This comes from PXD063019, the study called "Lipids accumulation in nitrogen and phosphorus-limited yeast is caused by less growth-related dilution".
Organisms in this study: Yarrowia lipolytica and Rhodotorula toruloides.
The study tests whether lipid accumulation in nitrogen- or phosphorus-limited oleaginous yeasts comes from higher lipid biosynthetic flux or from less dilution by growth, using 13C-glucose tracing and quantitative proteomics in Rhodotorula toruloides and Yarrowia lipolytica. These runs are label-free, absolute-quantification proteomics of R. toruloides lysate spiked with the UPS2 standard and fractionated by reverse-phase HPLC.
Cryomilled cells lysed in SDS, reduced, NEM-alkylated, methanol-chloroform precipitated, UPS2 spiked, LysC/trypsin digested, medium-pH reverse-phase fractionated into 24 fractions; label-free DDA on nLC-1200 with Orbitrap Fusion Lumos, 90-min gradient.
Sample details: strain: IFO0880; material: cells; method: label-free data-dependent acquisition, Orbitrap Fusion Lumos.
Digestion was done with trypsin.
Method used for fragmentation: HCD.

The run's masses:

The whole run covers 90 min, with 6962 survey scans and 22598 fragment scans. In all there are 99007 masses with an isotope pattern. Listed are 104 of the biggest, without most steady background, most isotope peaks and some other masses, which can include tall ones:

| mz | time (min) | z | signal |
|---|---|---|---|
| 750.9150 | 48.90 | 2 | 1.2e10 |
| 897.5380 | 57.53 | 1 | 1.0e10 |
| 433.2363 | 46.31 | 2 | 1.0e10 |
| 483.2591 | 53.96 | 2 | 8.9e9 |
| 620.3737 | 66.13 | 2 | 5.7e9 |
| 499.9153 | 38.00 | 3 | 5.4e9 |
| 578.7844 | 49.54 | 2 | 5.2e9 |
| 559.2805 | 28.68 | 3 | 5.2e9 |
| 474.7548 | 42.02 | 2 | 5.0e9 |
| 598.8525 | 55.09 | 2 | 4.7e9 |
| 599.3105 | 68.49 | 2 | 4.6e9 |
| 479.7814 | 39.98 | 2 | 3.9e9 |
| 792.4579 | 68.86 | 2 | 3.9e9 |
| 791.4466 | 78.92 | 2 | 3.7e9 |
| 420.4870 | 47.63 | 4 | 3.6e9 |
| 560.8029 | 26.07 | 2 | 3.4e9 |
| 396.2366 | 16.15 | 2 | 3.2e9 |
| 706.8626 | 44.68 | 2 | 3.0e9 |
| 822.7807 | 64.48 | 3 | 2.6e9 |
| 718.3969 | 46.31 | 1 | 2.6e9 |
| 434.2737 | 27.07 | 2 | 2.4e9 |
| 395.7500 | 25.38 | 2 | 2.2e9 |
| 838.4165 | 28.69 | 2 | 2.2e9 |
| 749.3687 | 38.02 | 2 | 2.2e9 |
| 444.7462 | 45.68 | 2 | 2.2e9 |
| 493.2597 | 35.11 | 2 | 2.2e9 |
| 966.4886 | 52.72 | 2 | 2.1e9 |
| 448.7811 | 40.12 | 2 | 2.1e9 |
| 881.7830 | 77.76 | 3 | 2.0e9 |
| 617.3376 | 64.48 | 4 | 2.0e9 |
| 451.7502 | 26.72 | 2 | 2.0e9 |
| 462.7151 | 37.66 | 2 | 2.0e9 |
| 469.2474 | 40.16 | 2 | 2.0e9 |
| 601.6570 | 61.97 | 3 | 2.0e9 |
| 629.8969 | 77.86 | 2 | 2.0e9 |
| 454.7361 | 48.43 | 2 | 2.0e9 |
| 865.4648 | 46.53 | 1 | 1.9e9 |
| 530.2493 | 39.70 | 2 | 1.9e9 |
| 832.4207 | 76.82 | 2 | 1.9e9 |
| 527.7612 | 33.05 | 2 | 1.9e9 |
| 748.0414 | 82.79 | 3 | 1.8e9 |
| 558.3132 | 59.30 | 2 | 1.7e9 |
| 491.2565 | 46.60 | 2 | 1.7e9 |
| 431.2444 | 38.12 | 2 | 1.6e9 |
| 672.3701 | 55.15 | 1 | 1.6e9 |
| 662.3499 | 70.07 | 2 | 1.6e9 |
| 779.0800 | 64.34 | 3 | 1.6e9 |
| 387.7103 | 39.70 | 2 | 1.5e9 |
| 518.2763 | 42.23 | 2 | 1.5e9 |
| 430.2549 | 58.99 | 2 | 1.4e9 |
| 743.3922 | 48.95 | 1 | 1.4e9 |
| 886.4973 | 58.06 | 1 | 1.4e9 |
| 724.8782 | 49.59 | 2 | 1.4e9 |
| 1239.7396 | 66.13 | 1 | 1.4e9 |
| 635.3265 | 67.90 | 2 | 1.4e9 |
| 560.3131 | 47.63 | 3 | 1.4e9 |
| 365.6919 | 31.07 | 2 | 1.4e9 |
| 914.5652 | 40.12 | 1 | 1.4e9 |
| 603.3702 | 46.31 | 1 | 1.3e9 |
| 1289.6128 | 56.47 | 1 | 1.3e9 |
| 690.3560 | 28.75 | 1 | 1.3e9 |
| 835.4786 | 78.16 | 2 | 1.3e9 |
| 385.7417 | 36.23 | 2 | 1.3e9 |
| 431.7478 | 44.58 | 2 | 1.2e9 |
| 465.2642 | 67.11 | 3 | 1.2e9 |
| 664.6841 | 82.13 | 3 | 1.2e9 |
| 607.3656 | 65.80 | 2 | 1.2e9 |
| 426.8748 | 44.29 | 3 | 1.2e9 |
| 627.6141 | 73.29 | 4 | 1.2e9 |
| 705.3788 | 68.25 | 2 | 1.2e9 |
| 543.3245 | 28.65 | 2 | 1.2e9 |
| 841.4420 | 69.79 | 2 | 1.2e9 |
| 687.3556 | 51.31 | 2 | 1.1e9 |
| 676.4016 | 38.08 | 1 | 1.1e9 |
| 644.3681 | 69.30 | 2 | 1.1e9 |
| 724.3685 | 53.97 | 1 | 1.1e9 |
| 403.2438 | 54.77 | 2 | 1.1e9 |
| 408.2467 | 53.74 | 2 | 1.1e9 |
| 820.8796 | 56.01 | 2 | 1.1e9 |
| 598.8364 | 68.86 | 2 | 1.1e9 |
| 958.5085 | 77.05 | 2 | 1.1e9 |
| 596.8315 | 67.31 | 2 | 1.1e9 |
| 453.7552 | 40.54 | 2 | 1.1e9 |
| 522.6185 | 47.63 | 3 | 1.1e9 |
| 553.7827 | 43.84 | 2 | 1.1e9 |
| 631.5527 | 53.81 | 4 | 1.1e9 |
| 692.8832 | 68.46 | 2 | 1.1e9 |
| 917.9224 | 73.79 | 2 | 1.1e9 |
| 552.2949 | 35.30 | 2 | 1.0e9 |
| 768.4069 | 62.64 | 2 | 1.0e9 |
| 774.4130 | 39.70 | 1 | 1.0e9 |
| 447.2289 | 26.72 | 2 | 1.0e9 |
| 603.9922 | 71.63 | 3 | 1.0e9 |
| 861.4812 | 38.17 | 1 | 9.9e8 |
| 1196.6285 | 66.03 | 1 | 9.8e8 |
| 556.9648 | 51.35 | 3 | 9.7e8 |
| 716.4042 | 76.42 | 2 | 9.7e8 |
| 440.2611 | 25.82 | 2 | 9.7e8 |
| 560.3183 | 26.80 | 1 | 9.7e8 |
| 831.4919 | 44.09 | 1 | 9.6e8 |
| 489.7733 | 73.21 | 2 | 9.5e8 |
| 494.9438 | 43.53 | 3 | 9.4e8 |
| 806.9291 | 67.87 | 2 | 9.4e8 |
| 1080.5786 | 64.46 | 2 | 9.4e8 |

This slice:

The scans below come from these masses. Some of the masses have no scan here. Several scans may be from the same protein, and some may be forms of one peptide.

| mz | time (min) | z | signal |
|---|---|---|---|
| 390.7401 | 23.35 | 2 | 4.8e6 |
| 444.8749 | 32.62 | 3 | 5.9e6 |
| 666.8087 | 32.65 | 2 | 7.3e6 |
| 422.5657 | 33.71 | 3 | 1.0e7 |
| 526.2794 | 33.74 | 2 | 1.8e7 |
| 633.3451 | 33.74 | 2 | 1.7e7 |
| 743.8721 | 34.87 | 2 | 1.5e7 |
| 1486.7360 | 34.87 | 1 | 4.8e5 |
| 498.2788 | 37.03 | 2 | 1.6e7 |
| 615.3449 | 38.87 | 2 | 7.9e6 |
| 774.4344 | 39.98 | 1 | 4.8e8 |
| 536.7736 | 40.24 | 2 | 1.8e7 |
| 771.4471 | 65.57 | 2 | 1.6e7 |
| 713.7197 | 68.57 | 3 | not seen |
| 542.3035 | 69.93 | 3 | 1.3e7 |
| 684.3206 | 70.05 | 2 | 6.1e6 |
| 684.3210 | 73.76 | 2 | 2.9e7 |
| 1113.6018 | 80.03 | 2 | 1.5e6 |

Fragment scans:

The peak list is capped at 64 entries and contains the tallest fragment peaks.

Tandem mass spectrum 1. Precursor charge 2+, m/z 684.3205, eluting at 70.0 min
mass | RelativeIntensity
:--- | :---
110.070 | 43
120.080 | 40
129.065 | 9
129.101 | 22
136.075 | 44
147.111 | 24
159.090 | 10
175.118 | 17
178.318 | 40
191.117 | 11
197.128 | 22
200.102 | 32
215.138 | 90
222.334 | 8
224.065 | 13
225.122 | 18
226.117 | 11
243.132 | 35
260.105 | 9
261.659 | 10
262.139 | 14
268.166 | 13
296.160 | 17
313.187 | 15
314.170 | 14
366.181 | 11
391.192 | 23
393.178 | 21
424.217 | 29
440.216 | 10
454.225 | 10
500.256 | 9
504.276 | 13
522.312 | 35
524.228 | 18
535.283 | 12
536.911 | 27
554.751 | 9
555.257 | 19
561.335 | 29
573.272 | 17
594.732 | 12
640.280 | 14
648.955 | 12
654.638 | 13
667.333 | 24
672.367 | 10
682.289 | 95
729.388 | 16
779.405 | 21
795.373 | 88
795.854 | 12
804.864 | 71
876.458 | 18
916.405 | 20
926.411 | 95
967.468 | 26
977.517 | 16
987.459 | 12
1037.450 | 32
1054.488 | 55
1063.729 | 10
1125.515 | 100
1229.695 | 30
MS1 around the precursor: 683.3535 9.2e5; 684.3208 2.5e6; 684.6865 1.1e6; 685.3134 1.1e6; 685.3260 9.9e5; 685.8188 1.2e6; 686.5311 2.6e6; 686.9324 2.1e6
Call: ELAQMLGTMMDK - 99%
Interpreted peaks: 1125.515 is y10 | 682.289 is y6 | 926.411 is y8 | 215.138 is a2 | 795.373 is y7 | 1054.488 is y9 | 243.132 is b2 | 200.102 is int(AQ) | 1037.450 is y9-NH3 | 424.217 is b4-H2O | 147.111 is y1 | 129.101 is y1-H2O | 393.178 is y3 | 555.257 is b5-H2O | 524.228 is y4 | 225.122 is b2-H2O | 296.160 is b3-H2O | 573.272 is b5 | 313.187 is int(LAQ) | 314.170 is b3 | 262.139 is y2 | 554.751 is y10-NH3++ | 260.105 is int(QM)

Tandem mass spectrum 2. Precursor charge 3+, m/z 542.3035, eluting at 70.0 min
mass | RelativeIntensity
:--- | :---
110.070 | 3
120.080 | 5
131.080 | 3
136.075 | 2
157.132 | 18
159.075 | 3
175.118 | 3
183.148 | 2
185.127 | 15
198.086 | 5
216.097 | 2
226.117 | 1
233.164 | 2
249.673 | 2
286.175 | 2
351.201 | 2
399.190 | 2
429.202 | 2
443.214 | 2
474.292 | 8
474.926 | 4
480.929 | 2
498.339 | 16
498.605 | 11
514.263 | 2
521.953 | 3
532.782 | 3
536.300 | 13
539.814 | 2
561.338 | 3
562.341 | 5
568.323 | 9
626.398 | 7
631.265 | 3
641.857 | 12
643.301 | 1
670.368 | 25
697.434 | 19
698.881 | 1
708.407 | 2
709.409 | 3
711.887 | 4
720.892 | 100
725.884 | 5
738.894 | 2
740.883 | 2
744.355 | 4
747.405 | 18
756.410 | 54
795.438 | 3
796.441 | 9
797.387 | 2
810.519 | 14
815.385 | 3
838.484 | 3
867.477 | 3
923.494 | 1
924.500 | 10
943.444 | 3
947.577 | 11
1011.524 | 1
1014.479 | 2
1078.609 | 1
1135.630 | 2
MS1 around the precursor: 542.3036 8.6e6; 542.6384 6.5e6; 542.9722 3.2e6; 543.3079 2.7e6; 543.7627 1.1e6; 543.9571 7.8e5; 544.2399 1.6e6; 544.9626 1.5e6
Call: IATGFGMHLAQPLLR - 99%
Interpreted peaks: 720.892 is y13++ | 756.410 is y14++ | 670.368 is y12++ | 697.434 is y6 | 157.132 is a2 | 747.405 is y14-H2O++ | 498.339 is y4 | 185.127 is b2 | 810.519 is y7 | 536.300 is parent-H2O+++ | 641.857 is y11++ | 947.577 is y8 | 568.323 is y10++ | 474.292 is y8++ | 626.398 is y5 | 120.080 is Imm-F | 711.887 is y13-H2O++ | 175.118 is y1 | 159.075 is int(TG) | 815.385 is b8 | 131.080 is int(TG-CO) | 110.070 is Imm-H | 1135.630 is y10 | 399.190 is b8-H2O++ | 539.814 is y9++ | 480.929 is y13+++ | 249.673 is y4++ | 286.175 is b3 | 1078.609 is y9 | 226.117 is int(QP)

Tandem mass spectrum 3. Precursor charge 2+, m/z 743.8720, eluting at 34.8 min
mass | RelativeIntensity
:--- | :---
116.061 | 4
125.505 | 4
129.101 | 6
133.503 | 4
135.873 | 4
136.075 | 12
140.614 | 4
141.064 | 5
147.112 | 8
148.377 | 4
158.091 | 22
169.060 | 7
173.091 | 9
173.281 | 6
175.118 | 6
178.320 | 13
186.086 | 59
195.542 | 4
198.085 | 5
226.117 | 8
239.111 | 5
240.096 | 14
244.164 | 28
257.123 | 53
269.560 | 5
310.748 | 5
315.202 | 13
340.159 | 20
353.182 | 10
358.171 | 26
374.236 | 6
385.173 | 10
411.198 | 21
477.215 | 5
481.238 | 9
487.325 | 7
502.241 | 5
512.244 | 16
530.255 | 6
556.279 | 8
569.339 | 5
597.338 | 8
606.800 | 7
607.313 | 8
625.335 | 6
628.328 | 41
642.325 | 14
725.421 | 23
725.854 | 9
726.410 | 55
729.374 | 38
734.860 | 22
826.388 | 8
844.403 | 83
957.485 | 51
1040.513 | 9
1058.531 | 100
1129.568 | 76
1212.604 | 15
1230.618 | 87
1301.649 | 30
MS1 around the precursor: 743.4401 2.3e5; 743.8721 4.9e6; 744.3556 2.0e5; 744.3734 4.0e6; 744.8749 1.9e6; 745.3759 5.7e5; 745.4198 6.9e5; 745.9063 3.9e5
Call: NAATATIDTPSEAPK - 99%
Interpreted peaks: 1058.531 is y10 | 1230.618 is y12 | 844.403 is y8 | 1129.568 is y11 | 186.086 is b2 | 257.123 is b3 | 957.485 is y9 | 628.328 is y6 | 729.374 is y7 | 1301.649 is y13 | 244.164 is y2 | 358.171 is b4 | 158.091 is a2 | 734.860 is parent-H2O++ | 411.198 is b5-H2O | 340.159 is b4-H2O | 512.244 is b6-H2O | 1212.604 is y12-H2O | 642.325 is y13-H2O++ | 240.096 is b3-NH3 | 315.202 is y3 | 385.173 is int(PSEA) | 1040.513 is y10-H2O | 173.091 is int(AT) | 556.279 is y11-H2O++ | 826.388 is y8-H2O | 147.112 is y1 | 606.800 is y12-H2O++ | 169.060 is b2-NH3 | 530.255 is b6 | 625.335 is b7-H2O | 129.101 is y1-H2O | 239.111 is b3-H2O

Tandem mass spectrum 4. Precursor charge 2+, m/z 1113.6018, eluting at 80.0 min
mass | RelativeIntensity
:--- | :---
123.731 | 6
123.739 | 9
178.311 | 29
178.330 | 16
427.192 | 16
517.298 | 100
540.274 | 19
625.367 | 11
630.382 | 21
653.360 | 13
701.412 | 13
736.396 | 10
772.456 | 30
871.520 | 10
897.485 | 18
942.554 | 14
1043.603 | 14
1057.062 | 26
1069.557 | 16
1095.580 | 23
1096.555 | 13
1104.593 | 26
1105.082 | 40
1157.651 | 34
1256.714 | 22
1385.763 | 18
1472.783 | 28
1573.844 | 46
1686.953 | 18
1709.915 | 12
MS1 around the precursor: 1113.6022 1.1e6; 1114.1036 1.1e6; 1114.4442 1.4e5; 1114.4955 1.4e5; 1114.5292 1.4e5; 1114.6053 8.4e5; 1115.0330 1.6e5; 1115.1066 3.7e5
Call: LPSNQLTSEVNTAVAALPSSVK - 99%
Interpreted peaks: 517.298 is y5 | 1573.844 is y16 | 1105.082 is parent-NH3++ | 1157.651 is y12 | 772.456 is y8 | 1472.783 is y15 | 1104.593 is parent-H2O++ | 1057.062 is y21++ | 1256.714 is y13 | 630.382 is y6 | 540.274 is b5 | 1385.763 is y14 | 1686.953 is y17 | 427.192 is int(PSNQ) | 1069.557 is b10 | 942.554 is y10 | 1043.603 is y11 | 653.360 is b6 | 701.412 is y7 | 1709.915 is b17 | 625.367 is a6 | 736.396 is b7-H2O | 871.520 is y9

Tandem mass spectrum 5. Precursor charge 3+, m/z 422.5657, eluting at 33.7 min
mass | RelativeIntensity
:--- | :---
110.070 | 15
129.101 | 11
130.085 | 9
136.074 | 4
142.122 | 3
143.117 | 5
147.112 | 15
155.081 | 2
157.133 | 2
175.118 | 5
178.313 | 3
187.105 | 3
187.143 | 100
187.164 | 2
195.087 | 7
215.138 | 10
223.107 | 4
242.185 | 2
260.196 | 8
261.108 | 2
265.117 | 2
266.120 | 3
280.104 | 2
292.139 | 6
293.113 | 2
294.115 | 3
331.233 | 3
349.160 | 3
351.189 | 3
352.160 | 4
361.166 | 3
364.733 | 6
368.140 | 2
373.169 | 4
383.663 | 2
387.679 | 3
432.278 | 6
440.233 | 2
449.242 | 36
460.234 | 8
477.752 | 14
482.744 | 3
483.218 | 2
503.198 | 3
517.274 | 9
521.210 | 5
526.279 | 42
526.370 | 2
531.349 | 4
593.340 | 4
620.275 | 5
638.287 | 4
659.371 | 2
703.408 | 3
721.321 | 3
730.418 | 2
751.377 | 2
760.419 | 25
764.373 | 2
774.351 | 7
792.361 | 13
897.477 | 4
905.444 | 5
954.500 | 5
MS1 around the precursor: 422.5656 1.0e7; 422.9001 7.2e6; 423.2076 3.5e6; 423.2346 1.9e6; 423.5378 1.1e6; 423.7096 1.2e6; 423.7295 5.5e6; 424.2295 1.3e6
Call: TLPGHGGDVTALK - 99%
Interpreted peaks: 187.143 is a2 | 526.279 is y11++ | 449.242 is y9++ | 760.419 is y8 | 110.070 is Imm-H | 147.112 is y1 | 477.752 is y10++ | 129.101 is y1-H2O | 215.138 is b2 | 130.085 is y1-NH3 | 517.274 is y11-H2O++ | 260.196 is y2 | 195.087 is int(GH) | 292.139 is int(PGH) | 432.278 is y4 | 954.500 is y10 | 521.210 is int(PGHGGD) | 897.477 is y9 | 373.169 is int(GDVT) | 531.349 is y5 | 331.233 is y3 | 349.160 is int(PGHG) | 351.189 is y11+++ | 155.081 is int(PG) | 440.233 is y9-H2O++ | 242.185 is y2-H2O

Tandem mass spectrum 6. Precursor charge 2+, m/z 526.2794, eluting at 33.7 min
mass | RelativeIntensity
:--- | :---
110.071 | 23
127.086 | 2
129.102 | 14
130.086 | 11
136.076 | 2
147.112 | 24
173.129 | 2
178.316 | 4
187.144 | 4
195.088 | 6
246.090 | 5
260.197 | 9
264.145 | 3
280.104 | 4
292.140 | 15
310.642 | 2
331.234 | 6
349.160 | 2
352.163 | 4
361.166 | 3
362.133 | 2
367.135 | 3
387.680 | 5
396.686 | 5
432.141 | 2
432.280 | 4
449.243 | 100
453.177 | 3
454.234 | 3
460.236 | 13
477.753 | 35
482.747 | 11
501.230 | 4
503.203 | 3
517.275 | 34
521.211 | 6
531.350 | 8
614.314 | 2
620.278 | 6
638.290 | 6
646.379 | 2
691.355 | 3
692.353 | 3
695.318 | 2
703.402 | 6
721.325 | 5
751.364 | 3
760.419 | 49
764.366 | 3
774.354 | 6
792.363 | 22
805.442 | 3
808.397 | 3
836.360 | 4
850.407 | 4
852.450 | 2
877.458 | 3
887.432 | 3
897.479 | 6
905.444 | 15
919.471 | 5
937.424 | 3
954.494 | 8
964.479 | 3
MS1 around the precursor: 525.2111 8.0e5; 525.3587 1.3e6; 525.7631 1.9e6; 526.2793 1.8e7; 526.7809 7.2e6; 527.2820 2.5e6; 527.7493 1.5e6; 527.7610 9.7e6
Compared with scan 5, this peptide measures about 214.13 Da lighter. The two peak together, so the shorter may have broken off the longer in the ion source. Recurring here: that scan's y3, y4, y5, y8, y9, y9++, y10 and y10++.
Call: PGHGGDVTALK - 99%
Interpreted peaks: 449.243 is y9++ | 760.419 is y8 | 477.753 is y10++ | 517.275 is parent-H2O++ | 147.112 is y1 | 110.071 is Imm-H | 792.363 is b9 | 905.444 is b10 | 292.140 is b3 | 129.102 is y1-H2O | 130.086 is y1-NH3 | 260.197 is y2 | 954.494 is y10 | 531.350 is y5 | 195.088 is int(GH) | 897.479 is y9 | 774.354 is b9-H2O | 331.234 is y3 | 521.211 is b6 | 703.402 is y7 | 620.278 is b7 | 721.325 is b8 | 396.686 is b9++ | 387.680 is b9-H2O++ | 352.163 is b8-H2O++ | 432.280 is y4 | 887.432 is b10-H2O | 764.366 is a9 | 503.203 is b6-H2O | 367.135 is int(HGGD) | 361.166 is b8++ | 264.145 is a3 | 646.379 is y6 | 349.160 is b4 | 127.086 is a2 | 310.642 is b7++

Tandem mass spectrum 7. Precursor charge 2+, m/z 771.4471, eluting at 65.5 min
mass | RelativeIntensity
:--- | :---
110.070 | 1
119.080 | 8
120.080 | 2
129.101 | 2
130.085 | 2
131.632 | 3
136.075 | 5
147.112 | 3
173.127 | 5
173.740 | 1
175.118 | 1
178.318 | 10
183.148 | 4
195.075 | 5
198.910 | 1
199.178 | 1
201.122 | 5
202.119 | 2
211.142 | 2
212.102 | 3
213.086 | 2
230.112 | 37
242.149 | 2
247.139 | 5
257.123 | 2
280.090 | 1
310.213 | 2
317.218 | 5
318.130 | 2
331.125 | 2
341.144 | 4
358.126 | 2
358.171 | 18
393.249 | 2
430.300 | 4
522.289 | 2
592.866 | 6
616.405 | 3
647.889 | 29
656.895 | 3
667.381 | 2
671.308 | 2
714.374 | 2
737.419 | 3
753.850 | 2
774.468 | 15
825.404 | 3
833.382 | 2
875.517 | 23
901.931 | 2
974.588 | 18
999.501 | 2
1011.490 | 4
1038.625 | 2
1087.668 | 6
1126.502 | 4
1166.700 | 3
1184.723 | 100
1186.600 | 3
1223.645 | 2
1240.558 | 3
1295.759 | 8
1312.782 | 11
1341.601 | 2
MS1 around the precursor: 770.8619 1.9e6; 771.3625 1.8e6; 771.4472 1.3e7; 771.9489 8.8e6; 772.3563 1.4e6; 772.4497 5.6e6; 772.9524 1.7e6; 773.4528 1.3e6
Call: TQQPIVTGTSVLGLK - 99%
Interpreted peaks: 1184.723 is y12 | 230.112 is b2 | 647.889 is y13-H2O++ | 875.517 is y9 | 358.171 is b3 | 974.588 is y10 | 774.468 is y8 | 1312.782 is y13 | 1295.759 is y13-NH3 | 592.866 is y12++ | 1087.668 is y11 | 317.218 is y3 | 201.122 is int(VT) | 173.127 is int(VT-CO) | 430.300 is y4 | 341.144 is b3-NH3 | 183.148 is int(PI-CO) | 656.895 is y13++ | 1166.700 is y12-H2O | 147.112 is y1 | 616.405 is y6 | 212.102 is b2-H2O | 211.142 is int(PI) | 129.101 is y1-H2O | 202.119 is a2 | 667.381 is b6 | 310.213 is int(PIV) | 213.086 is b2-NH3 | 257.123 is int(QQ) | 130.085 is y1-NH3

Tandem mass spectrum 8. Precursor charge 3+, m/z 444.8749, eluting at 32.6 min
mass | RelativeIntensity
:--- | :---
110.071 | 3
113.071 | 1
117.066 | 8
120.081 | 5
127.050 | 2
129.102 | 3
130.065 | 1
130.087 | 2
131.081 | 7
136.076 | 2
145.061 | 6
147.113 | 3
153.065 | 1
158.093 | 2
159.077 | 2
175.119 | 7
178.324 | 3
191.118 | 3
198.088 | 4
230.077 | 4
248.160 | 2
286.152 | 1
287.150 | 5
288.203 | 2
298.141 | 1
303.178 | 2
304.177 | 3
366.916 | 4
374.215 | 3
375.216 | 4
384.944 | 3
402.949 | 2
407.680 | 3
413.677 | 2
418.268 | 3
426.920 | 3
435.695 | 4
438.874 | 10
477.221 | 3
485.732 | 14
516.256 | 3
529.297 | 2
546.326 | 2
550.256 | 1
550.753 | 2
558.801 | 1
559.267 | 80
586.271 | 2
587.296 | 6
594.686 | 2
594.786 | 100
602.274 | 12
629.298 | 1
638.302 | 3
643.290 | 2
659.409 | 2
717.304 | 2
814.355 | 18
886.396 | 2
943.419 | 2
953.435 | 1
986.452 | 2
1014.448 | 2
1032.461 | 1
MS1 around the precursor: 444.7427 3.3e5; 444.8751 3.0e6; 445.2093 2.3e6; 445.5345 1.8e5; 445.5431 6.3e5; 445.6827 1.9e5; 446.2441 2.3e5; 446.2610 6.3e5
Call: GSAFRPDC(+125.05)AQR - 99%
Interpreted peaks: 594.786 is y9++ | 559.267 is y8++ | 814.355 is y6 | 485.732 is y7++ | 602.274 is y4 | 438.874 is parent-H2O+++ | 117.066 is a2 | 175.119 is y1 | 131.081 is int(SA-CO) | 145.061 is b2 | 120.081 is Imm-F | 198.088 is b3-H2O | 375.216 is int(AFR) | 516.256 is int(FRPD) | 374.215 is y3 | 407.680 is y6++ | 477.221 is y7-NH3++ | 638.302 is y10++ | 304.177 is int(FR) | 717.304 is y5 | 303.178 is y2 | 159.077 is int(SA) | 127.050 is b2-H2O | 158.093 is y1-NH3 | 586.271 is y9-NH3++ | 550.753 is y8-NH3++ | 286.152 is y2-NH3 | 953.435 is y7-NH3 | 550.256 is y8-H2O++ | 629.298 is y10-H2O++

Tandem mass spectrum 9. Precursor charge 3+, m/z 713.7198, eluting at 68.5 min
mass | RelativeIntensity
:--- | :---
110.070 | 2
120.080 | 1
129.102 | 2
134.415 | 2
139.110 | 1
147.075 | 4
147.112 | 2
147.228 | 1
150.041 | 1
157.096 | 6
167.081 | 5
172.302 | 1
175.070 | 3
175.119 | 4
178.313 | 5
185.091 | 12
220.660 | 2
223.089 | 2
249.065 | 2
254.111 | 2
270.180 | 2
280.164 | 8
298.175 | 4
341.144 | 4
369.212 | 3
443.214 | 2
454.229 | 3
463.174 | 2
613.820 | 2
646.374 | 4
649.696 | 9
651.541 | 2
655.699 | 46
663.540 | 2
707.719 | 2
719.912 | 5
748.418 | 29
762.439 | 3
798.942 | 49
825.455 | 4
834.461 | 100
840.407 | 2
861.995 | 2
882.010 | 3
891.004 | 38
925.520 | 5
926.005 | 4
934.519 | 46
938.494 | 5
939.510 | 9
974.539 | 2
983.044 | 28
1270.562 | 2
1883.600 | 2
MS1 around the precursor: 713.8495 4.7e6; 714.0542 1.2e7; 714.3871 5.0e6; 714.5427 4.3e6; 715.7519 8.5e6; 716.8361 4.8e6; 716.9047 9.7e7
Call: SSPSIATGFGMHLAQPLLRR - 90%
Interpreted peaks: 834.461 is y15++ | 798.942 is y14++ | 655.699 is y18+++ | 934.519 is y17++ | 891.004 is y16++ | 748.418 is y13++ | 983.044 is y18++ | 185.091 is int(SP) | 280.164 is int(PSI-H2O) | 157.096 is int(SP-CO) | 719.912 is y12++ | 925.520 is y17-H2O++ | 167.081 is int(SP-H2O) | 341.144 is b4-H2O | 825.455 is y15-H2O++ | 298.175 is int(PSI) | 646.374 is y11++ | 926.005 is y17-NH3++ | 147.075 is a2 | 175.119 is y1 | 369.212 is int(PSIA) | 454.229 is b5-H2O | 175.070 is b2 | 974.539 is y18-NH3++ | 707.719 is parent-H2O+++ | 254.111 is b3-H2O | 110.070 is Imm-H | 120.080 is Imm-F

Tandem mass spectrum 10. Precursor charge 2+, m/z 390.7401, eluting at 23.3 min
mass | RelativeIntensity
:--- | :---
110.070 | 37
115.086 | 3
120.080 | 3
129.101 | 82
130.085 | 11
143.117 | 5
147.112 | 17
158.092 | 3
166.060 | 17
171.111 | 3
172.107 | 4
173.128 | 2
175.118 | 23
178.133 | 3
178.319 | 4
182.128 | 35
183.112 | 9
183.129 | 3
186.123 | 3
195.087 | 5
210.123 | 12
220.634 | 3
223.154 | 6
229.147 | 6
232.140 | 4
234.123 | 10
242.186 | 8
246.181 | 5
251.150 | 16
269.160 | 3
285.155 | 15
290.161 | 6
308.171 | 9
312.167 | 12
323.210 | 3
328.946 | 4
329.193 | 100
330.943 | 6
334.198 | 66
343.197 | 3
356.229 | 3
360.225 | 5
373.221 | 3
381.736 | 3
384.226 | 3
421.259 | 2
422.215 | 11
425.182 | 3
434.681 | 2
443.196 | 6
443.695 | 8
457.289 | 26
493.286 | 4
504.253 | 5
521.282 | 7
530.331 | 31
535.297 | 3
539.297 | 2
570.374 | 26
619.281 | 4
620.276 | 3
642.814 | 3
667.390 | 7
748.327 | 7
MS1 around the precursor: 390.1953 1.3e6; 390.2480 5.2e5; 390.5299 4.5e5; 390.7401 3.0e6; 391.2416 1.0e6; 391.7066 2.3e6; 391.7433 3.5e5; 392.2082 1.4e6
Call: IHGINVK - 98%
Interpreted peaks: 129.101 is y1-H2O | 334.198 is y6++ | 110.070 is Imm-H | 530.331 is y5 | 147.112 is y1 | 251.150 is b2 | 285.155 is int(GIN) | 130.085 is y1-NH3 | 422.215 is int(HGIN) | 308.171 is b3 | 667.390 is y6 | 223.154 is a2 | 290.161 is b3-H2O | 360.225 is y3 | 246.181 is y2 | 384.226 is int(GINV) | 343.197 is y3-NH3 | 381.736 is parent-H2O++ | 535.297 is b5 | 421.259 is b4

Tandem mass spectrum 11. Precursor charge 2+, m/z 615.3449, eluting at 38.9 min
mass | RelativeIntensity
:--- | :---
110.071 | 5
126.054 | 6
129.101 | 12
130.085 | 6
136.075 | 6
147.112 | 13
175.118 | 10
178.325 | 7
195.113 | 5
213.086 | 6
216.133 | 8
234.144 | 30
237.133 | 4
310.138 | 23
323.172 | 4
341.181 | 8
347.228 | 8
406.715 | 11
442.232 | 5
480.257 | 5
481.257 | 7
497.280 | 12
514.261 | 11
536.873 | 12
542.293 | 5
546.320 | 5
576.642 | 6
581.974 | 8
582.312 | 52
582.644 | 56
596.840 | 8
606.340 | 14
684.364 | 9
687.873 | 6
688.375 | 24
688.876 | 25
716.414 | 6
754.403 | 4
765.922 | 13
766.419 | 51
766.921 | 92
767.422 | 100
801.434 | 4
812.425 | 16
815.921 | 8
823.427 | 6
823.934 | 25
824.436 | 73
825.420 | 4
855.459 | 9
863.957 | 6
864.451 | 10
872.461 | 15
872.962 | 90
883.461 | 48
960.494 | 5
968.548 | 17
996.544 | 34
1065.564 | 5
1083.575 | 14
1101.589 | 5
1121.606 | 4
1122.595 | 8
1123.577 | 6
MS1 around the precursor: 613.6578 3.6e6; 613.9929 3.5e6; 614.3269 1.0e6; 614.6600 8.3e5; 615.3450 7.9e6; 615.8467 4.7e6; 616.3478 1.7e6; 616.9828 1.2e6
Call: LREDGLGAALSK - 99%
Interpreted peaks: 883.461 is b9 | 996.544 is b10 | 234.144 is y2 | 968.548 is a10 | 812.425 is b8 | 606.340 is parent-H2O++ | 1083.575 is b11 | 147.112 is y1 | 129.101 is y1-H2O | 514.261 is b4 | 406.715 is b8++ | 684.364 is b6 | 216.133 is y2-H2O | 347.228 is y3 | 130.085 is y1-NH3 | 546.320 is y6 | 960.494 is y10 | 442.232 is b9++ | 1065.564 is b11-H2O | 542.293 is b11++

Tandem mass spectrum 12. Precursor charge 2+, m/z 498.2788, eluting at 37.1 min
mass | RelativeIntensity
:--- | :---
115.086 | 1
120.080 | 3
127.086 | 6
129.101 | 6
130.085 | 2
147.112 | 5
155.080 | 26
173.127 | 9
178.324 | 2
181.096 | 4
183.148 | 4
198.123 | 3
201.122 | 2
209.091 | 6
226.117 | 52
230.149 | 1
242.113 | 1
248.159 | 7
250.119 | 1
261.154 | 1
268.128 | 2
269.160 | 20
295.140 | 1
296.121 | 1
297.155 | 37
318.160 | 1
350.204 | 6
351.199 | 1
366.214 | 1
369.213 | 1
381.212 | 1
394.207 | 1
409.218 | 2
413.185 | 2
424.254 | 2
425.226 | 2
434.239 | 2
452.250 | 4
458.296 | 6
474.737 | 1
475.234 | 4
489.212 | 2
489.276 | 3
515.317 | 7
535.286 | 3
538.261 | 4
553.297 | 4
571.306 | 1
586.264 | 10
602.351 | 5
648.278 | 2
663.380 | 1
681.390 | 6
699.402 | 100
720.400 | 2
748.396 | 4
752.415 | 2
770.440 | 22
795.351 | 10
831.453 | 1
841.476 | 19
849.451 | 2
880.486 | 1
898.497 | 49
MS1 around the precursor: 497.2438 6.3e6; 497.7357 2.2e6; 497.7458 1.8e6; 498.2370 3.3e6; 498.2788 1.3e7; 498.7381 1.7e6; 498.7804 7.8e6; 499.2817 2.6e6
Call: GPAATPGSLPK - 40% or GPAAPTGSLPK - 20% or PGAATPGSLPK - 10%
Interpreted peaks (first sequence): 699.402 is y7 | 226.117 is b3 | 297.155 is b4 | 155.080 is b2 | 770.440 is y8 | 269.160 is a4 | 841.476 is y9 | 173.127 is int(SL-CO) | 127.086 is a2 | 129.101 is y1-H2O | 350.204 is y7++ | 681.390 is y7-H2O | 147.112 is y1 | 452.250 is int(PGSLP) | 489.276 is parent-H2O++ | 198.123 is a3 | 130.085 is y1-NH3 | 201.122 is int(SL) | 849.451 is b10 | 242.113 is int(PGS)

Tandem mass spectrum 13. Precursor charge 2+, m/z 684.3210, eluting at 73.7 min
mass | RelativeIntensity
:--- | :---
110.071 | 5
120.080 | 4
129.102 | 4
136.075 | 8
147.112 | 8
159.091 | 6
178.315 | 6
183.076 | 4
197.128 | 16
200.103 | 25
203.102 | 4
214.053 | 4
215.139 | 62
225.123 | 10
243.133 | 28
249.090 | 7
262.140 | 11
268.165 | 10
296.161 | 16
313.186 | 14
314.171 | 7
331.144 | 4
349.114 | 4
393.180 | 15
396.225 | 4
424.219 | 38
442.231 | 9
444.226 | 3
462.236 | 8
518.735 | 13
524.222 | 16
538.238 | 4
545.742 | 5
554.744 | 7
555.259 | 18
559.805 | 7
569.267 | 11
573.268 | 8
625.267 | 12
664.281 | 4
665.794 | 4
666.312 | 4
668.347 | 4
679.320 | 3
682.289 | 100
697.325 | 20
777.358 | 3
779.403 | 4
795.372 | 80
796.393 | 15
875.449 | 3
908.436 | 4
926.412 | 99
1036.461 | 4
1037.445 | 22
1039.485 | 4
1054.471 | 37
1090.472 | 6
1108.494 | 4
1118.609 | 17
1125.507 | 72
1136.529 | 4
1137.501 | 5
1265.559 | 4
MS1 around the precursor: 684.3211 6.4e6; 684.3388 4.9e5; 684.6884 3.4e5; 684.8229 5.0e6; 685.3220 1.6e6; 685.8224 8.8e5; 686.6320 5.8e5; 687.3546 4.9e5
Same precursor as scan 1, but 4 min later. Shared peaks include scan 1's y2, y3, y4, y6, y7, y8, y9 and y10.
Call: ELAQMLGTMMDK - 99%
Interpreted peaks: 682.289 is y6 | 926.412 is y8 | 795.372 is y7 | 1125.507 is y10 | 215.139 is a2 | 424.219 is b4-H2O | 1054.471 is y9 | 243.133 is b2 | 200.103 is int(AQ) | 1037.445 is y9-NH3 | 555.259 is b5-H2O | 524.222 is y4 | 296.161 is b3-H2O | 393.180 is y3 | 313.186 is int(LAQ) | 518.735 is y9-H2O++ | 625.267 is y5 | 262.140 is y2 | 225.123 is b2-H2O | 442.231 is b4 | 573.268 is b5 | 147.112 is y1 | 554.744 is y10-NH3++ | 314.171 is b3 | 664.281 is y6-H2O | 129.102 is y1-H2O | 668.347 is b6-H2O | 331.144 is int(AQM) | 1036.461 is y9-H2O | 444.226 is int(LAQM) | 777.358 is y7-H2O

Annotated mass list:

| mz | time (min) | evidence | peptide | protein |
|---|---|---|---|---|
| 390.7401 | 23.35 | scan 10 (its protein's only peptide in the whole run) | IHGINVK | Salivary gland secretion 1 (A0A0K3CM42) (rests on one peptide) |
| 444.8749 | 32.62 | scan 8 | GSAFRPDC(+125.05)AQR | Proteophosphoglycan ppg4 (A0A2S9ZYJ9) |
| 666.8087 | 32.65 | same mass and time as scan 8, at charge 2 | GSAFRPDC(+125.05)AQR | Proteophosphoglycan ppg4 (A0A2S9ZYJ9) |
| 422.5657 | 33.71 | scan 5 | TLPGHGGDVTALK | Elongator complex protein 2 (A0A2T0A963) |
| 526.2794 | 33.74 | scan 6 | PGHGGDVTALK | Elongator complex protein 2 (A0A2T0A963) |
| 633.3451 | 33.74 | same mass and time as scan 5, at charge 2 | TLPGHGGDVTALK | Elongator complex protein 2 (A0A2T0A963) |
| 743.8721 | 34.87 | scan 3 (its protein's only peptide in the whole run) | NAATATIDTPSEAPK | 2-(3-amino-3-carboxypropyl)histidine synthase subunit 1 (A0A0K3C918) (rests on one peptide) |
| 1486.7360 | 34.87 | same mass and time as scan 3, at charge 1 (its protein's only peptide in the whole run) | NAATATIDTPSEAPK | 2-(3-amino-3-carboxypropyl)histidine synthase subunit 1 (A0A0K3C918) (rests on one peptide) |
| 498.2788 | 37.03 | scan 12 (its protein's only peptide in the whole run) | GPAATPGSLPK (only a guess) | HECT-type E3 ubiquitin transferase (A0A1H6PXT4), if the peptide is right (rests on one peptide) |
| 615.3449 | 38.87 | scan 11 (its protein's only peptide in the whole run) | LREDGLGAALSK | RHTO0S25e01486g1_1 (A0A061BIW9) (rests on one peptide) |
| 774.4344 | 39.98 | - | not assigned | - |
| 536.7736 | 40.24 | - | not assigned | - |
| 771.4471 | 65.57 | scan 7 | TQQPIVTGTSVLGLK | Proteasome subunit beta (A0A0K3CDR9) |
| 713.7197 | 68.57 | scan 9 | SSPSIATGFGMHLAQPLLRR | Proteasome subunit beta (A0A0K3CDR9) |
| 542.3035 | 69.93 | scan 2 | IATGFGMHLAQPLLR | Proteasome subunit beta (A0A0K3CDR9) |
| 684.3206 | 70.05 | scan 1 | ELAQMLGTMMDK | Proteophosphoglycan ppg4 (A0A2S9ZYJ9) |
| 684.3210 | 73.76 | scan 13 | ELAQMLGTMMDK | Proteophosphoglycan ppg4 (A0A2S9ZYJ9) |
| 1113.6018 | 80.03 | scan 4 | LPSNQLTSEVNTAVAALPSSVK | Proteophosphoglycan ppg4 (A0A2S9ZYJ9) |

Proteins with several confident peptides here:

- Scans 1, 4, 8 and 13: 3 peptides of Proteophosphoglycan ppg4 (AAT19DRAFT_10993, A0A2S9ZYJ9). These scans cover residues 87-108, 193-203 and 825-836 of its 944 residues.
- Scans 2, 7 and 9: 3 peptides of Proteasome subunit beta (FGENESH: predicted gene_2.331, A0A0K3CDR9). These scans cover residues 46-60 and 178-197 of its 275 residues.
- Scans 5 and 6: 2 peptides of Elongator complex protein 2 (AAT19DRAFT_14918, A0A2T0A963). These scans cover residues 61-73 of its 860 residues.